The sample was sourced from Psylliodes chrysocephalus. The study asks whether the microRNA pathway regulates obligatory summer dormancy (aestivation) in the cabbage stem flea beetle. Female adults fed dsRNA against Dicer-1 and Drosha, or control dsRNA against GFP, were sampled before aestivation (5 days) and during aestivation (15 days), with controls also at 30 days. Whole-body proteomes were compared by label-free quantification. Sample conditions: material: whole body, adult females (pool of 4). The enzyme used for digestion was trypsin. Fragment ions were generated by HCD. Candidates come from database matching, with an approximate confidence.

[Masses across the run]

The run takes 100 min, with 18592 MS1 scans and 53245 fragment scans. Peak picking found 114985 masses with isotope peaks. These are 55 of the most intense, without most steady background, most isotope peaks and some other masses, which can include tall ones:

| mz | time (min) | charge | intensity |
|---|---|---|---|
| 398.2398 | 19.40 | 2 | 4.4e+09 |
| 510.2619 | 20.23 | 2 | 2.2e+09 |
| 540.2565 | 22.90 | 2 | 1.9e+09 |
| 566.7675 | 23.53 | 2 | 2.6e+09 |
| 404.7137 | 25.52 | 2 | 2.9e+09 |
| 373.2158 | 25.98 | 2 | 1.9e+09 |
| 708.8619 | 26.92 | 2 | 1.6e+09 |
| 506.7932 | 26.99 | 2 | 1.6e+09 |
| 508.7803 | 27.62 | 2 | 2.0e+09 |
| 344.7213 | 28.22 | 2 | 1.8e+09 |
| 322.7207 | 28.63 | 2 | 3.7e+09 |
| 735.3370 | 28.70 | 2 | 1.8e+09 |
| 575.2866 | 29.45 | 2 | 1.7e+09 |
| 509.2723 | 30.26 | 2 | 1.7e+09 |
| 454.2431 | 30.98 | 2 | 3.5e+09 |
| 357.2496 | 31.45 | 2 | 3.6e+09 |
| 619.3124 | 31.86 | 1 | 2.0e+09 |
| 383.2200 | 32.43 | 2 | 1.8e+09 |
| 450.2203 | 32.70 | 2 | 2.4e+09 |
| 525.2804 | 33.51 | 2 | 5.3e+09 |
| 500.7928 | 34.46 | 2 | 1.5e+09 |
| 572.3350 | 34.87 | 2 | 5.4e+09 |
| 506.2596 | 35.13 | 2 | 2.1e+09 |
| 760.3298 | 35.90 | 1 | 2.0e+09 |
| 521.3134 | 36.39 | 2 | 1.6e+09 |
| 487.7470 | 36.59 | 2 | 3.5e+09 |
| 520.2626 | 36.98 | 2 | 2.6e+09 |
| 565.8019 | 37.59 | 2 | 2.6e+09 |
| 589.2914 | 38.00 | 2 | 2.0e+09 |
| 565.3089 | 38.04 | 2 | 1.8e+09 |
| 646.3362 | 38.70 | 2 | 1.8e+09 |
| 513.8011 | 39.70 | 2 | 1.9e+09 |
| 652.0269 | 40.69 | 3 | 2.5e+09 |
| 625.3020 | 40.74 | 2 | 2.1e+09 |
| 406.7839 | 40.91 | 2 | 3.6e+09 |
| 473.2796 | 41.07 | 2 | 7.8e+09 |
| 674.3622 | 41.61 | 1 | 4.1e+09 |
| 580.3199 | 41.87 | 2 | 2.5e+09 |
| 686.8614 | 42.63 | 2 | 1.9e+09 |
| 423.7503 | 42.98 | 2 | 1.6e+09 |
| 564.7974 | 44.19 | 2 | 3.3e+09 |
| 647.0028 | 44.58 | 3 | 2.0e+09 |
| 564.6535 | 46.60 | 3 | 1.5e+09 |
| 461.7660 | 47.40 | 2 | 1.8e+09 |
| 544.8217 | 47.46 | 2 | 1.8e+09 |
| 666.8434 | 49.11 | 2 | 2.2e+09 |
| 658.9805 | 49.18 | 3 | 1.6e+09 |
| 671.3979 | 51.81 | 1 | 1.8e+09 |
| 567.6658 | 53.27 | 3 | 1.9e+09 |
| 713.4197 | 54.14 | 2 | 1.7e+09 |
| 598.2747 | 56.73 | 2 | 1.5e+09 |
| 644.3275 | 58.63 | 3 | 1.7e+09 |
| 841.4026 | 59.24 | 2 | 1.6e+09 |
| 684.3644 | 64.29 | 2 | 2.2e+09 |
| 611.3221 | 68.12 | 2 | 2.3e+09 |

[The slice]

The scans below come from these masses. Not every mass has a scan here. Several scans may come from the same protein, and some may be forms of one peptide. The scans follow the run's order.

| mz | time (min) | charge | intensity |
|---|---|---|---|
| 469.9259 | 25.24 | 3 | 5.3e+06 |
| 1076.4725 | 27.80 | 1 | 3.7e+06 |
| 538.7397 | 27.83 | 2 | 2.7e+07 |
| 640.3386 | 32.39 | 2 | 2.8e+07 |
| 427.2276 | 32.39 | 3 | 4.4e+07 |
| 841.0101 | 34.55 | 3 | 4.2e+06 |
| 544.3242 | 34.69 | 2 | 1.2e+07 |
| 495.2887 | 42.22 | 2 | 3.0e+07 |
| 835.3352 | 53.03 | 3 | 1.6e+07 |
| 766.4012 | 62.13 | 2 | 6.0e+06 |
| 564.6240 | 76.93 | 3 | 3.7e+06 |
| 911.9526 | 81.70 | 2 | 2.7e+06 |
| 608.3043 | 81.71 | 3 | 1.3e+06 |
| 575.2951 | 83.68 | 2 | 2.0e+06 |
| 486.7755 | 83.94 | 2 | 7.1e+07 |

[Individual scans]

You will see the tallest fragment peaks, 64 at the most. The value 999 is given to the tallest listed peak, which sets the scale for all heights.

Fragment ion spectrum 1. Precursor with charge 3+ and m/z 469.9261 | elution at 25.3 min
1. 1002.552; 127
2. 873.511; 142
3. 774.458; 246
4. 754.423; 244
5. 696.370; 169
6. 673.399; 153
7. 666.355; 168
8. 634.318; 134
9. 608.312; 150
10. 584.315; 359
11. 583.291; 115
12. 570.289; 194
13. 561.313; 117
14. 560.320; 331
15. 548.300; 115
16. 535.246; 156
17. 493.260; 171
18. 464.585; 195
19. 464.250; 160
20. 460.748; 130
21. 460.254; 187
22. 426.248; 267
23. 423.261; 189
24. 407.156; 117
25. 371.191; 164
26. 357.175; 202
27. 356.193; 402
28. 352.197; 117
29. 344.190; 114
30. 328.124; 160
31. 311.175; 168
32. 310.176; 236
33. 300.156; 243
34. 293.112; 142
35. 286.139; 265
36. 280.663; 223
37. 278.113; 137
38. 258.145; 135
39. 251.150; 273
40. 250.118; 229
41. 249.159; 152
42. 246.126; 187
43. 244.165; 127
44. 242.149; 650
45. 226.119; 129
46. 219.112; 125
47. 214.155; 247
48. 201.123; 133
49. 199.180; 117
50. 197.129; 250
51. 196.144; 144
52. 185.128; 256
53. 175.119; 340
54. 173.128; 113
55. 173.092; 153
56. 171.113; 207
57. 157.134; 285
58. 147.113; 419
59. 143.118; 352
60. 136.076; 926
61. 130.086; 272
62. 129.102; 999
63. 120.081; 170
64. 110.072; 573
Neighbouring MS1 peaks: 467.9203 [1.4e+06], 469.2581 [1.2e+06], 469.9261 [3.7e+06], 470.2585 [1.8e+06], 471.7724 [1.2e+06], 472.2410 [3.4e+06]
Candidate: KNYEVTIHLYK, probability 99%
From: CS domain-containing protein (PSYICH_LOCUS5678, A0A9P0CSV0)
Labelled peaks: 110.072 -> immonium H, 129.102 -> y1-H2O, 130.086 -> y1-NH3, 136.076 -> immonium Y, 147.113 -> y1, 226.119 -> b2-NH3, 280.663 -> y4++, 310.176 -> y2, 352.197 -> internal TIH, 407.156 -> internal NYE, 423.261 -> y3, 464.250 -> precursor-NH3+++, 464.585 -> precursor-NH3+++ 13C, 493.260 -> b8++, 535.246 -> b4, 560.320 -> y4, 634.318 -> b5, 673.399 -> y5, 774.458 -> y6, 873.511 -> y7, 1002.552 -> y8

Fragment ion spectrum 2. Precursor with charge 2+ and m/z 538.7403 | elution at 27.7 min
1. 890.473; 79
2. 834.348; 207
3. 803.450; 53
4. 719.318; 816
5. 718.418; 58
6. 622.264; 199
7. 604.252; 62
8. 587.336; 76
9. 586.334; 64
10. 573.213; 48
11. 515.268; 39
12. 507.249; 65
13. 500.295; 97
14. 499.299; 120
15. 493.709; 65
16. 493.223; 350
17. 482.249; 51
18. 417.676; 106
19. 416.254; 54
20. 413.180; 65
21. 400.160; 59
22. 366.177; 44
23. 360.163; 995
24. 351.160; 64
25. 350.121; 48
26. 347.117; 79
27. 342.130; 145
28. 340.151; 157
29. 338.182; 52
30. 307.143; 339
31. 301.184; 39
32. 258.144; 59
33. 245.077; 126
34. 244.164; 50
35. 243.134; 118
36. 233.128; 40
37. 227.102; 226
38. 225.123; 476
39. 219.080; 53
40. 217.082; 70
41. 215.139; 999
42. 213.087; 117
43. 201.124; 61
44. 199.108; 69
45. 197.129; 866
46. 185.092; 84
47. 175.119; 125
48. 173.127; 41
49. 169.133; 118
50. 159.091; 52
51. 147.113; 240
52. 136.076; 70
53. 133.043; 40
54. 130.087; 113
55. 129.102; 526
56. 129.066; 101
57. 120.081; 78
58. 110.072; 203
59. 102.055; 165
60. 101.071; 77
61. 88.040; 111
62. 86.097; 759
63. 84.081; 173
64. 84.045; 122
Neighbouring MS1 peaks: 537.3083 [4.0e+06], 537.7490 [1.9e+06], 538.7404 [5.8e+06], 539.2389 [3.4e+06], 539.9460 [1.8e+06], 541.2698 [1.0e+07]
Candidate: EIDPEWC(cam)K, probability 99%
From: CS domain-containing protein (PSYICH_LOCUS5678, A0A9P0CSV0)
Labelled peaks: 84.045 -> immonium E-H2O, 84.081 -> immonium K-NH3, 86.097 -> immonium L/I, 88.040 -> immonium D, 102.055 -> a1, 129.102 -> y1-H2O, 130.087 -> y1-NH3, 133.043 -> immonium C(cam), 147.113 -> y1, 159.091 -> immonium W, 185.092 -> internal DP-CO, 199.108 -> internal PE-CO, 213.087 -> internal DP, 215.139 -> a2, 225.123 -> b2-H2O, 227.102 -> internal PE, 243.134 -> b2, 307.143 -> y2, 340.151 -> b3-H2O, 342.130 -> internal DPE, 347.117 -> internal WC(cam), 351.160 -> y5-H2O++, 360.163 -> y5++, 413.180 -> internal PEW, 417.676 -> y6++, 493.223 -> y3, 573.213 -> internal PEWC(cam), 604.252 -> y4-H2O, 622.264 -> y4, 719.318 -> y5, 834.348 -> y6

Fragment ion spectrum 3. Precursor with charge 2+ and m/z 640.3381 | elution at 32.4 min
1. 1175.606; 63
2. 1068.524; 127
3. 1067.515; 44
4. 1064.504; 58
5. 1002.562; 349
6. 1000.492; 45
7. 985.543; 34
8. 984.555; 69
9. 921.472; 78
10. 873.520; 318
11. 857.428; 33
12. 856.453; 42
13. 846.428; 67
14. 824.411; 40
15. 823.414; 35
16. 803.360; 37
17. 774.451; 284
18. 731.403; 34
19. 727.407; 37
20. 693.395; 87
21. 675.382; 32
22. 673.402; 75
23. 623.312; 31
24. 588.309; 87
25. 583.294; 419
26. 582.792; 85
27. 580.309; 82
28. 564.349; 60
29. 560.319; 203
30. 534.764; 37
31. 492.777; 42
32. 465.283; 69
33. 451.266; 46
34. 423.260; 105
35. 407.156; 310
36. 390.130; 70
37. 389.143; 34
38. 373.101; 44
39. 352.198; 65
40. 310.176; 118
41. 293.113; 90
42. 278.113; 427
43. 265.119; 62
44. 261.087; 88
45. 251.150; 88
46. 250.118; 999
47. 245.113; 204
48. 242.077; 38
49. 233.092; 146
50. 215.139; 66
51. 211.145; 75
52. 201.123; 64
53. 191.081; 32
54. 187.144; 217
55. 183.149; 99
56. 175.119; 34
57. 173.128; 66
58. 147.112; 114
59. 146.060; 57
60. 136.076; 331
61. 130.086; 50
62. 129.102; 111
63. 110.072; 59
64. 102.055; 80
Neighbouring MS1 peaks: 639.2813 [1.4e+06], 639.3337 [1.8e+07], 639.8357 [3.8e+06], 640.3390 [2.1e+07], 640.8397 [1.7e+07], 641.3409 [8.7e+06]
Against scan 1, the neutral mass is about 128.09 Da lighter. Shared peaks include scan 1's y1, y2, y3, y4, y5, y6, y7 and y8. Moved by the same mass: that scan's b4 to 407.156 (b3 here).
Candidate: NYEVTIHLYK, probability 99%
From: CS domain-containing protein (PSYICH_LOCUS5678, A0A9P0CSV0)
Labelled peaks: 102.055 -> immonium E, 110.072 -> immonium H, 129.102 -> y1-H2O, 130.086 -> y1-NH3, 136.076 -> immonium Y, 147.112 -> y1, 173.128 -> internal VT-CO, 187.144 -> internal TI-CO, 201.123 -> internal VT, 215.139 -> internal TI, 250.118 -> a2, 251.150 -> internal IH, 261.087 -> b2-NH3, 265.119 -> internal YE-CO, 278.113 -> b2, 293.113 -> internal YE, 310.176 -> y2, 352.198 -> internal TIH, 389.143 -> b3-H2O, 390.130 -> b3-NH3, 407.156 -> b3, 423.260 -> y3, 451.266 -> internal VTIH, 465.283 -> internal TIHL, 492.777 -> y8-H2O++, 560.319 -> y4, 673.402 -> y5, 774.451 -> y6, 873.520 -> y7, 984.555 -> y8-H2O, 985.543 -> y8-NH3, 1002.562 -> y8

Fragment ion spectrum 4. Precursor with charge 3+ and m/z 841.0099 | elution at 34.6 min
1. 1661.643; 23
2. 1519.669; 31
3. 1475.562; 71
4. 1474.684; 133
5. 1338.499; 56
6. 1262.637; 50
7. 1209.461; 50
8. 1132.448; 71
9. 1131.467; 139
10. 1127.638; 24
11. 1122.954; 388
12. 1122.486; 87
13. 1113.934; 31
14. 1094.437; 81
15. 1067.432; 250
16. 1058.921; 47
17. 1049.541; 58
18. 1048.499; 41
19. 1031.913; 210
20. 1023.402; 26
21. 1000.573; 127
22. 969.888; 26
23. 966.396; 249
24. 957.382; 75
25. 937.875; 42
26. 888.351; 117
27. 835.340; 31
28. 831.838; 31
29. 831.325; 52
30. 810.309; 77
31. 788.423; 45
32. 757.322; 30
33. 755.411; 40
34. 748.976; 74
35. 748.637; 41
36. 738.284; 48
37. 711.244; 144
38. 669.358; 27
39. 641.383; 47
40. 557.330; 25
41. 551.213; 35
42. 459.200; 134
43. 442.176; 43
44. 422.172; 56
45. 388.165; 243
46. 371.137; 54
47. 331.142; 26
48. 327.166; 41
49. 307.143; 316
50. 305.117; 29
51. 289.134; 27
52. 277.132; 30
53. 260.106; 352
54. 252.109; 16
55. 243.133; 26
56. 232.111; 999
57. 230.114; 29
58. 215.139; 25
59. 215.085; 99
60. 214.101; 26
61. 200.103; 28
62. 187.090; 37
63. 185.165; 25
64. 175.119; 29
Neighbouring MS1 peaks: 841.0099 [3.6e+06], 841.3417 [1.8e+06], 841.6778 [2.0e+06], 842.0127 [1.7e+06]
Candidate: C(cam)VQAMGVNWHEDHFVC(cam)EDC(cam)K, probability 99%
From: LIM zinc-binding domain-containing protein (PSYICH_LOCUS11927, A0A9P0CZL9)
Labelled peaks: 200.103 -> internal QA, 232.111 -> a2, 260.106 -> b2, 289.134 -> y2-H2O, 307.143 -> y2, 331.142 -> internal QAM, 371.137 -> b3-NH3, 388.165 -> b3, 422.172 -> y3, 442.176 -> b4-NH3, 459.200 -> b4, 551.213 -> y4, 711.244 -> y5, 738.284 -> y11++, 810.309 -> y6, 831.325 -> y12++, 835.340 -> precursor-NH3+++, 888.351 -> y13++, 937.875 -> y14++, 957.382 -> y7, 966.396 -> y15++, 1023.402 -> y16-NH3++, 1031.913 -> y16++, 1058.921 -> y17-NH3++, 1067.432 -> y17++, 1094.437 -> y8, 1122.954 -> y18-NH3++, 1131.467 -> y18++, 1209.461 -> y9, 1338.499 -> y10, 1475.562 -> y11, 1661.643 -> y12

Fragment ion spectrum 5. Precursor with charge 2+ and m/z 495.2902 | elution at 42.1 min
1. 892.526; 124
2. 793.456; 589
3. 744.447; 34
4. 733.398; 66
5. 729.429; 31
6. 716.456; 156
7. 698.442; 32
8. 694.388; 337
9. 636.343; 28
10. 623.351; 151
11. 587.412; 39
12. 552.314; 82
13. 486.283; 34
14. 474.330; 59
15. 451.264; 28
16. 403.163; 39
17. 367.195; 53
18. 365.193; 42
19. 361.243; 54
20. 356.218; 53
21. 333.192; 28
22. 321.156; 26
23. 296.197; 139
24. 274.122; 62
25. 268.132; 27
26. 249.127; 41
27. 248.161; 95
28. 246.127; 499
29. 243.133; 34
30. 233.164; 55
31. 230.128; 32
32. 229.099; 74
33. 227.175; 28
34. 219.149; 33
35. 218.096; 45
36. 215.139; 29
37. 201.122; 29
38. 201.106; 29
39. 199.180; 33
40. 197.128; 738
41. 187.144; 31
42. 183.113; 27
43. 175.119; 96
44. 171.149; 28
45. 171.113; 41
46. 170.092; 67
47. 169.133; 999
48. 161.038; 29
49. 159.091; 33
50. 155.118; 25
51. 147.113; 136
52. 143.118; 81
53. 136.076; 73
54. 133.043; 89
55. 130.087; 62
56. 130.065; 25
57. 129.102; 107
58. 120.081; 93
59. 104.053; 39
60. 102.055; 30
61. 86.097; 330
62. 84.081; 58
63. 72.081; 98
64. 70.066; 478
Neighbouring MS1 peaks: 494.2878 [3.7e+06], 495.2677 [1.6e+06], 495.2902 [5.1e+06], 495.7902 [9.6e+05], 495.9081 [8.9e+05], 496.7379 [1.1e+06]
Candidate: C(cam)IEILLTK, probability 98%
From: CS domain-containing protein (PSYICH_LOCUS5678, A0A9P0CSV0)
Labelled peaks: 84.081 -> immonium K-NH3, 86.097 -> immonium L/I, 102.055 -> immonium E, 129.102 -> y1-H2O, 130.087 -> y1-NH3, 133.043 -> a1, 147.113 -> y1, 246.127 -> a2, 248.161 -> y2, 274.122 -> b2, 356.218 -> internal IEI, 361.243 -> y3, 403.163 -> b3, 474.330 -> y4, 486.283 -> precursor-H2O++, 587.412 -> y5, 698.442 -> y6-H2O, 716.456 -> y6

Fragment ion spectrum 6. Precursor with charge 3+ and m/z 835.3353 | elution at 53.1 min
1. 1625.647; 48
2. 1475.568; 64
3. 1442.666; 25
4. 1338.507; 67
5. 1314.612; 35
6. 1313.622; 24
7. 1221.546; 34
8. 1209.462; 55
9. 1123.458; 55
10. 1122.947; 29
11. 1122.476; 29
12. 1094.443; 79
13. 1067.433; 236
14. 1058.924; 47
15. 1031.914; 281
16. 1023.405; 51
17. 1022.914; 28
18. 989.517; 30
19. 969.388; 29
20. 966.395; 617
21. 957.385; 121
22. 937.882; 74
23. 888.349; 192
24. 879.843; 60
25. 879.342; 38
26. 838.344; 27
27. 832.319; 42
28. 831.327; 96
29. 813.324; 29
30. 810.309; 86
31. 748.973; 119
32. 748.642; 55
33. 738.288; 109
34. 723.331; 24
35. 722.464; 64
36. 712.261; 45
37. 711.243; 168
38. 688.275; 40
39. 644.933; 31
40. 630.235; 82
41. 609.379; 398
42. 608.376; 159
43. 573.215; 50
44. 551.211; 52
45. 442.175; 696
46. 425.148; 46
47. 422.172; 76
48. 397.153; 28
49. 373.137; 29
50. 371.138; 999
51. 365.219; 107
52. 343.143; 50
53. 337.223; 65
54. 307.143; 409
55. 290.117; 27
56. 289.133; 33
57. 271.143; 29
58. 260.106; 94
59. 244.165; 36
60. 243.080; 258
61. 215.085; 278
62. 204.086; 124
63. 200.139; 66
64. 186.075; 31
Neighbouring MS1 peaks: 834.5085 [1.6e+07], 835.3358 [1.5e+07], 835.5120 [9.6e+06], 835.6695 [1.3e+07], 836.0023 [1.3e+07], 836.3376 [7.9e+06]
Compared with scan 4, the neutral mass is about 17.02 Da lighter. The peaks in common include that scan's y11, y11++, y12++, y13++, y14++, y15++, y16++ and y17++. Moved by the same mass, divided by the ion's charge: scan 4's b3 to 371.138, b4 to 442.175, y18++ to 1122.947.
Candidate: C(cam)VQ(-nh3)AMGVNWHEDHFVC(cam)EDC(cam)K, probability 75%
From: LIM zinc-binding domain-containing protein (PSYICH_LOCUS11927, A0A9P0CZL9), if the peptide is right
Labelled peaks: 260.106 -> b2, 289.133 -> y2-H2O, 290.117 -> y2-NH3, 307.143 -> y2, 343.143 -> a3, 371.138 -> b3, 422.172 -> y3, 425.148 -> b4-NH3, 442.175 -> b4, 551.211 -> y4, 573.215 -> b5, 630.235 -> b6, 711.243 -> y5, 738.288 -> y11++, 810.309 -> y6, 831.327 -> y12++, 879.342 -> y13-H2O++, 879.843 -> y13-NH3++, 888.349 -> y13++, 937.882 -> y14++, 957.385 -> y7, 966.395 -> y15++, 1022.914 -> y16-H2O++, 1023.405 -> y16-NH3++, 1031.914 -> y16++, 1058.924 -> y17-NH3++, 1067.433 -> y17++, 1094.443 -> y8, 1122.947 -> y18++, 1123.458 -> y18++ 13C, 1209.462 -> y9, 1338.507 -> y10, 1475.568 -> y11

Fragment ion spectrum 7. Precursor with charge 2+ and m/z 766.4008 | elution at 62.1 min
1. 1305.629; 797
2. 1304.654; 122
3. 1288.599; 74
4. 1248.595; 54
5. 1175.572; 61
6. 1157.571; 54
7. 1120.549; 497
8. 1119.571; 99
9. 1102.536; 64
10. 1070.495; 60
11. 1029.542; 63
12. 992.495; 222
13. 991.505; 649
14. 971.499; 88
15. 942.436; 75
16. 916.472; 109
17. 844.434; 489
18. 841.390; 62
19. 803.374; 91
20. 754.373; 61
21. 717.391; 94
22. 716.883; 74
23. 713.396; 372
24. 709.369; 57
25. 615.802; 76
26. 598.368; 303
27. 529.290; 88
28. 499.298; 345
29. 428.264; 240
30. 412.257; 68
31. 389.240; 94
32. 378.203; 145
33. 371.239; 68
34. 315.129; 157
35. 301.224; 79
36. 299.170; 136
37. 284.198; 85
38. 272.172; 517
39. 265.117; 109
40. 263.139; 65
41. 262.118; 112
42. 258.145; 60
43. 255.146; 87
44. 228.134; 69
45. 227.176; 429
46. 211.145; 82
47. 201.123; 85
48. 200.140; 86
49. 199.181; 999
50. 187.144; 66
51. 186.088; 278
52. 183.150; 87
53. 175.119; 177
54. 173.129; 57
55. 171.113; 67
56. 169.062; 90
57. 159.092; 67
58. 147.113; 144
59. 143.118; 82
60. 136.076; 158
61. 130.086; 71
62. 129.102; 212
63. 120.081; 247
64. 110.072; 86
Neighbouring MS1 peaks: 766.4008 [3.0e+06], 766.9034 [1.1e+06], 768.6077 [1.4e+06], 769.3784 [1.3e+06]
Candidate: LIGQQ(deam)FMDVAGVPR, probability 98%
From: LIM zinc-binding domain-containing protein (PSYICH_LOCUS11927, A0A9P0CZL9)
Labelled peaks: 120.081 -> immonium F, 143.118 -> internal IG-CO, 171.113 -> internal IG, 175.119 -> y1, 186.088 -> internal GQ, 199.181 -> a2, 227.176 -> b2, 228.134 -> internal VAG, 255.146 -> y2-NH3, 272.172 -> y2, 284.198 -> b3, 299.170 -> internal IGQ, 315.129 -> internal GQQ(deam), 371.239 -> y3, 412.257 -> b4, 428.264 -> y4, 499.298 -> y5, 598.368 -> y6, 615.802 -> y11-H2O++, 713.396 -> y7, 844.434 -> y8, 991.505 -> y9, 1102.536 -> y10-H2O, 1120.549 -> y10, 1248.595 -> y11, 1288.599 -> y12-NH3, 1305.629 -> y12

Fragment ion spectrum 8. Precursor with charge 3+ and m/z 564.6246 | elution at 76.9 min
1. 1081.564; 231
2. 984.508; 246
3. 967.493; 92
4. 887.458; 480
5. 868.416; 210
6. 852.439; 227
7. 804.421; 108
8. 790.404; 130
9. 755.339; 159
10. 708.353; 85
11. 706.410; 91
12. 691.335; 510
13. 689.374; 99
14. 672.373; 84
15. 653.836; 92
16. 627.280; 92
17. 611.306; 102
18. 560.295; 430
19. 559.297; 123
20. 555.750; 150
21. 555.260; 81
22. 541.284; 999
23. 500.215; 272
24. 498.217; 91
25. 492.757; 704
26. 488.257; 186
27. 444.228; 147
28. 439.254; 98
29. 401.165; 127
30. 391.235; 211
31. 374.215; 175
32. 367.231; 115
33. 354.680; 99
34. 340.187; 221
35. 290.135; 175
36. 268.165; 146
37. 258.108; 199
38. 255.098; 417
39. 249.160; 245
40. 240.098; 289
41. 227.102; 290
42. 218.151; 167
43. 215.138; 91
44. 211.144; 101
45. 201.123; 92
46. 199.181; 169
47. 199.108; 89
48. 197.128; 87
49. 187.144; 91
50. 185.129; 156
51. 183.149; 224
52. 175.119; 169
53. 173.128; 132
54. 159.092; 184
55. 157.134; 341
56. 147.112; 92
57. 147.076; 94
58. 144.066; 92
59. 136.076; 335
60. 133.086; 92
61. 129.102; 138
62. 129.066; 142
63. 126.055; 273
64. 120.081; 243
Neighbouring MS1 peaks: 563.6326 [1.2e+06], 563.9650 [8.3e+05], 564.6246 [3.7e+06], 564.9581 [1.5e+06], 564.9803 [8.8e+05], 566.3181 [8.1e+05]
Candidate: (ac)-TEQPLPPPVMWAQR, probability 99%
From: CS domain-containing protein (PSYICH_LOCUS5678, A0A9P0CSV0)
Labelled peaks: 144.066 -> b1, 159.092 -> immonium W, 175.119 -> y1, 183.149 -> internal PL-CO, 197.128 -> internal PV, 211.144 -> internal PL, 240.098 -> internal EQ-H2O, 255.098 -> b2-H2O, 258.108 -> internal EQ, 374.215 -> y3, 391.235 -> internal PPPV, 401.165 -> b3, 444.228 -> y7++, 492.757 -> y8++, 498.217 -> b4, 541.284 -> y9++, 560.295 -> y4, 611.306 -> b5, 691.335 -> y5, 708.353 -> b6, 790.404 -> y6, 887.458 -> y7, 967.493 -> y8-NH3, 984.508 -> y8, 1081.564 -> y9

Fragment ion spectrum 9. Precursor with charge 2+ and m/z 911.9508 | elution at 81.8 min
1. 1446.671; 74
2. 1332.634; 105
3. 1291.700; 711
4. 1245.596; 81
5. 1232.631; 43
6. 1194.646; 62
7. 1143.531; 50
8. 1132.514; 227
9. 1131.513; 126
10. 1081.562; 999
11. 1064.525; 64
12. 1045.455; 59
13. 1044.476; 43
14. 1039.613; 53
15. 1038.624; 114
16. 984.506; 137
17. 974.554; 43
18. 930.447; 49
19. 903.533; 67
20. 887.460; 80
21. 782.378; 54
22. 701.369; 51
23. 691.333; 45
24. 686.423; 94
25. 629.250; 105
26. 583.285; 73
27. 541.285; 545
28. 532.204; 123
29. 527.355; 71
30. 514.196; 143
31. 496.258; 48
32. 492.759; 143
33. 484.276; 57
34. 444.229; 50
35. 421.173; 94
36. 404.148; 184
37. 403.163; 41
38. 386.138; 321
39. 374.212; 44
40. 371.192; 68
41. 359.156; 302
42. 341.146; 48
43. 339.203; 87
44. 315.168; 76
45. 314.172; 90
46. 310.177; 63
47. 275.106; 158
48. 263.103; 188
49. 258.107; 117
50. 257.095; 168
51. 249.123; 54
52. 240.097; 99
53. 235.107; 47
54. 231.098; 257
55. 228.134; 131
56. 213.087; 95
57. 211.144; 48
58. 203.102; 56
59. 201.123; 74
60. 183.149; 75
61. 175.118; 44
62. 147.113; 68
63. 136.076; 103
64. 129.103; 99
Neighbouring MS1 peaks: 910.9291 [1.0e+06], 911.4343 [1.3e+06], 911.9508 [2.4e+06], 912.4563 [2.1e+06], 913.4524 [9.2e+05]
Relative to scan 8, the neutral mass is about 131.04 Da heavier. Shared peaks include scan 8's y3, y5, y7, y7++, y8, y8++, y9 and y9++. Moved by the same mass: scan 8's b1 to 275.106 (b2 here), b3 to 532.204 (b4 here), b4 to 629.250 (b5 here).
Candidate: (ac)-MTEQPLPPPVMWAQR, probability 99%
From: CS domain-containing protein (PSYICH_LOCUS5678, A0A9P0CSV0)
Labelled peaks: 175.118 -> y1, 183.149 -> internal PL-CO, 203.102 -> internal TE-CO, 211.144 -> internal PL, 213.087 -> internal TE-H2O, 231.098 -> internal TE, 240.097 -> internal EQ-H2O, 257.095 -> b2-H2O, 258.107 -> internal EQ, 275.106 -> b2, 339.203 -> internal QPL, 341.146 -> internal TEQ-H2O, 359.156 -> internal TEQ, 374.212 -> y3, 386.138 -> b3-H2O, 404.148 -> b3, 444.229 -> y7++, 492.759 -> y8++, 514.196 -> b4-H2O, 532.204 -> b4, 541.285 -> y9++, 629.250 -> b5, 691.333 -> y5, 887.460 -> y7, 984.506 -> y8, 1064.525 -> y9-NH3, 1081.562 -> y9, 1194.646 -> y10, 1245.596 -> b11-H2O, 1291.700 -> y11

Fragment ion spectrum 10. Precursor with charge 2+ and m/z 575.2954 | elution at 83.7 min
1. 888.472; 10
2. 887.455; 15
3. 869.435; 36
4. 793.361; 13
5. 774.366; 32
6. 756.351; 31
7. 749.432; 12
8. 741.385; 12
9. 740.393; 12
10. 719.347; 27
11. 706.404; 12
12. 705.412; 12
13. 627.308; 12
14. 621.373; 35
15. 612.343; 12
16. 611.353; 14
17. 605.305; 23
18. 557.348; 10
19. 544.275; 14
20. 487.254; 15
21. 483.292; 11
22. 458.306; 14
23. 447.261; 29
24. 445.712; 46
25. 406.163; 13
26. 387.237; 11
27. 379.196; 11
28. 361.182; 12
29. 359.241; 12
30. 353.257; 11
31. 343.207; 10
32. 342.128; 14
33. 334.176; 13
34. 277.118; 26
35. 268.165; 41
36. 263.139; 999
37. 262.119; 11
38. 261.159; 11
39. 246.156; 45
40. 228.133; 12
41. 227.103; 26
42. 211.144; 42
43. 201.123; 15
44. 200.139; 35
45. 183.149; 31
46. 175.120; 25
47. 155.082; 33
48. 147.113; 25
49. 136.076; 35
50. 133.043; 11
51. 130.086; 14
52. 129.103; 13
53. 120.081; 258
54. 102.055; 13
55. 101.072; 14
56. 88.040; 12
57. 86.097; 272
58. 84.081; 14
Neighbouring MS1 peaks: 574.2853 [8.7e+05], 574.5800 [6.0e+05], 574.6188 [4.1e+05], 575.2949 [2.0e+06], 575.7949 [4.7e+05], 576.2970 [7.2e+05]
Candidate: not identified

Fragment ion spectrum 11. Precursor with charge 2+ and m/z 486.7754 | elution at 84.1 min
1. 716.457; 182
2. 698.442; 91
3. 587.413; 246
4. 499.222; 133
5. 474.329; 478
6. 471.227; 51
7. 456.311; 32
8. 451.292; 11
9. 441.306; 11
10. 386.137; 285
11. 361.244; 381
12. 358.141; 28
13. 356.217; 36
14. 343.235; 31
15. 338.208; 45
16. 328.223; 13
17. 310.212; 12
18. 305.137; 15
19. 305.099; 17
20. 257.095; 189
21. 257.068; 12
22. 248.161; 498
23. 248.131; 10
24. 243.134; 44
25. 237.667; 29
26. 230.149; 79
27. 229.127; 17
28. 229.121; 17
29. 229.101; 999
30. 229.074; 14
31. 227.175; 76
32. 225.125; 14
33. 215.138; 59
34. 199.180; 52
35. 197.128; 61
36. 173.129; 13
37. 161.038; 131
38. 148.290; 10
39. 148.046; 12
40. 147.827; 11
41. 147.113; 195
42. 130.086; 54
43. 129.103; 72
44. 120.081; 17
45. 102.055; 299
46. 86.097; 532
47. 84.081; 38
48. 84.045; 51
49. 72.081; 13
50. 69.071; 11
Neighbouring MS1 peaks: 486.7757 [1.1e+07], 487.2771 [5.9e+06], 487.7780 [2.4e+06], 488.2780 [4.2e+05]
Relative to scan 5, the neutral mass is about 17.03 Da lighter. Recurring here: that scan's y1, y2, y3, y4, y5 and y6. Shifted by that mass: that scan's b2 to 257.095, b3 to 386.137.
Candidate: C(pyrocam)IEILLTK, probability 70%
From: CS domain-containing protein (PSYICH_LOCUS5678, A0A9P0CSV0), if the peptide is right
Labelled peaks: 84.045 -> immonium E-H2O, 84.081 -> immonium K-NH3, 86.097 -> immonium L/I, 102.055 -> immonium E, 129.103 -> y1-H2O, 130.086 -> y1-NH3, 147.113 -> y1, 197.128 -> internal LT-H2O, 199.180 -> internal IL-CO, 215.138 -> internal LT, 225.125 -> internal IE-H2O, 227.175 -> internal IL, 229.101 -> a2, 230.149 -> y2-H2O, 237.667 -> y4++, 243.134 -> internal IE, 248.161 -> y2, 257.095 -> b2, 310.212 -> internal LLT-H2O, 328.223 -> internal LLT, 338.208 -> internal IEI-H2O, 343.235 -> y3-H2O, 356.217 -> internal IEI, 358.141 -> a3, 361.244 -> y3, 386.137 -> b3, 441.306 -> internal ILLT, 471.227 -> a4, 474.329 -> y4, 499.222 -> b4, 587.413 -> y5, 698.442 -> y6-H2O, 716.457 -> y6

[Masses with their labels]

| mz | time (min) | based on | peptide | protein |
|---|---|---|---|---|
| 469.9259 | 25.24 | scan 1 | KNYEVTIHLYK | CS domain-containing protein (A0A9P0CSV0) |
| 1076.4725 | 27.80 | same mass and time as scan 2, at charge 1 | EIDPEWC(cam)K | CS domain-containing protein (A0A9P0CSV0) |
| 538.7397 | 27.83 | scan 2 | EIDPEWC(cam)K | CS domain-containing protein (A0A9P0CSV0) |
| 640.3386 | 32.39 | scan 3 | NYEVTIHLYK | CS domain-containing protein (A0A9P0CSV0) |
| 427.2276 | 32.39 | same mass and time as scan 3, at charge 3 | NYEVTIHLYK | CS domain-containing protein (A0A9P0CSV0) |
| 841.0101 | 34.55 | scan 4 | C(cam)VQAMGVNWHEDHFVC(cam)EDC(cam)K | LIM zinc-binding domain-containing protein (A0A9P0CZL9) |
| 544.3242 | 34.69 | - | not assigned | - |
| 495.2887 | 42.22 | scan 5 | C(cam)IEILLTK | CS domain-containing protein (A0A9P0CSV0) |
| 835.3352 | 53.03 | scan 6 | C(cam)VQ(-nh3)AMGVNWHEDHFVC(cam)EDC(cam)K (uncertain) | LIM zinc-binding domain-containing protein (A0A9P0CZL9), if the peptide is right |
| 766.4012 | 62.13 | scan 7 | LIGQQ(deam)FMDVAGVPR | LIM zinc-binding domain-containing protein (A0A9P0CZL9) |
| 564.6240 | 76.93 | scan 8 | (ac)-TEQPLPPPVMWAQR | CS domain-containing protein (A0A9P0CSV0) |
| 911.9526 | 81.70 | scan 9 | (ac)-MTEQPLPPPVMWAQR | CS domain-containing protein (A0A9P0CSV0) |
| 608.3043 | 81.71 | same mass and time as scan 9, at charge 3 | (ac)-MTEQPLPPPVMWAQR | CS domain-containing protein (A0A9P0CSV0) |
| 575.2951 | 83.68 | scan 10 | not assigned | - |
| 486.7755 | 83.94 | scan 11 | C(pyrocam)IEILLTK (uncertain) | CS domain-containing protein (A0A9P0CSV0), if the peptide is right |

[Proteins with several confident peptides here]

- Scans 1, 2, 3, 5, 8 and 9: 6 peptides of CS domain-containing protein (PSYICH_LOCUS5678, A0A9P0CSV0). These scans cover residues 1-15, 51-69 and 76-83 of its 171 residues. Scan 11 may belong here too.
- Scans 4 and 7: 2 peptides of LIM zinc-binding domain-containing protein (PSYICH_LOCUS11927, A0A9P0CZL9). These scans cover residues 91-110 and 113-126 of its 190 residues. Scan 6 may belong here too.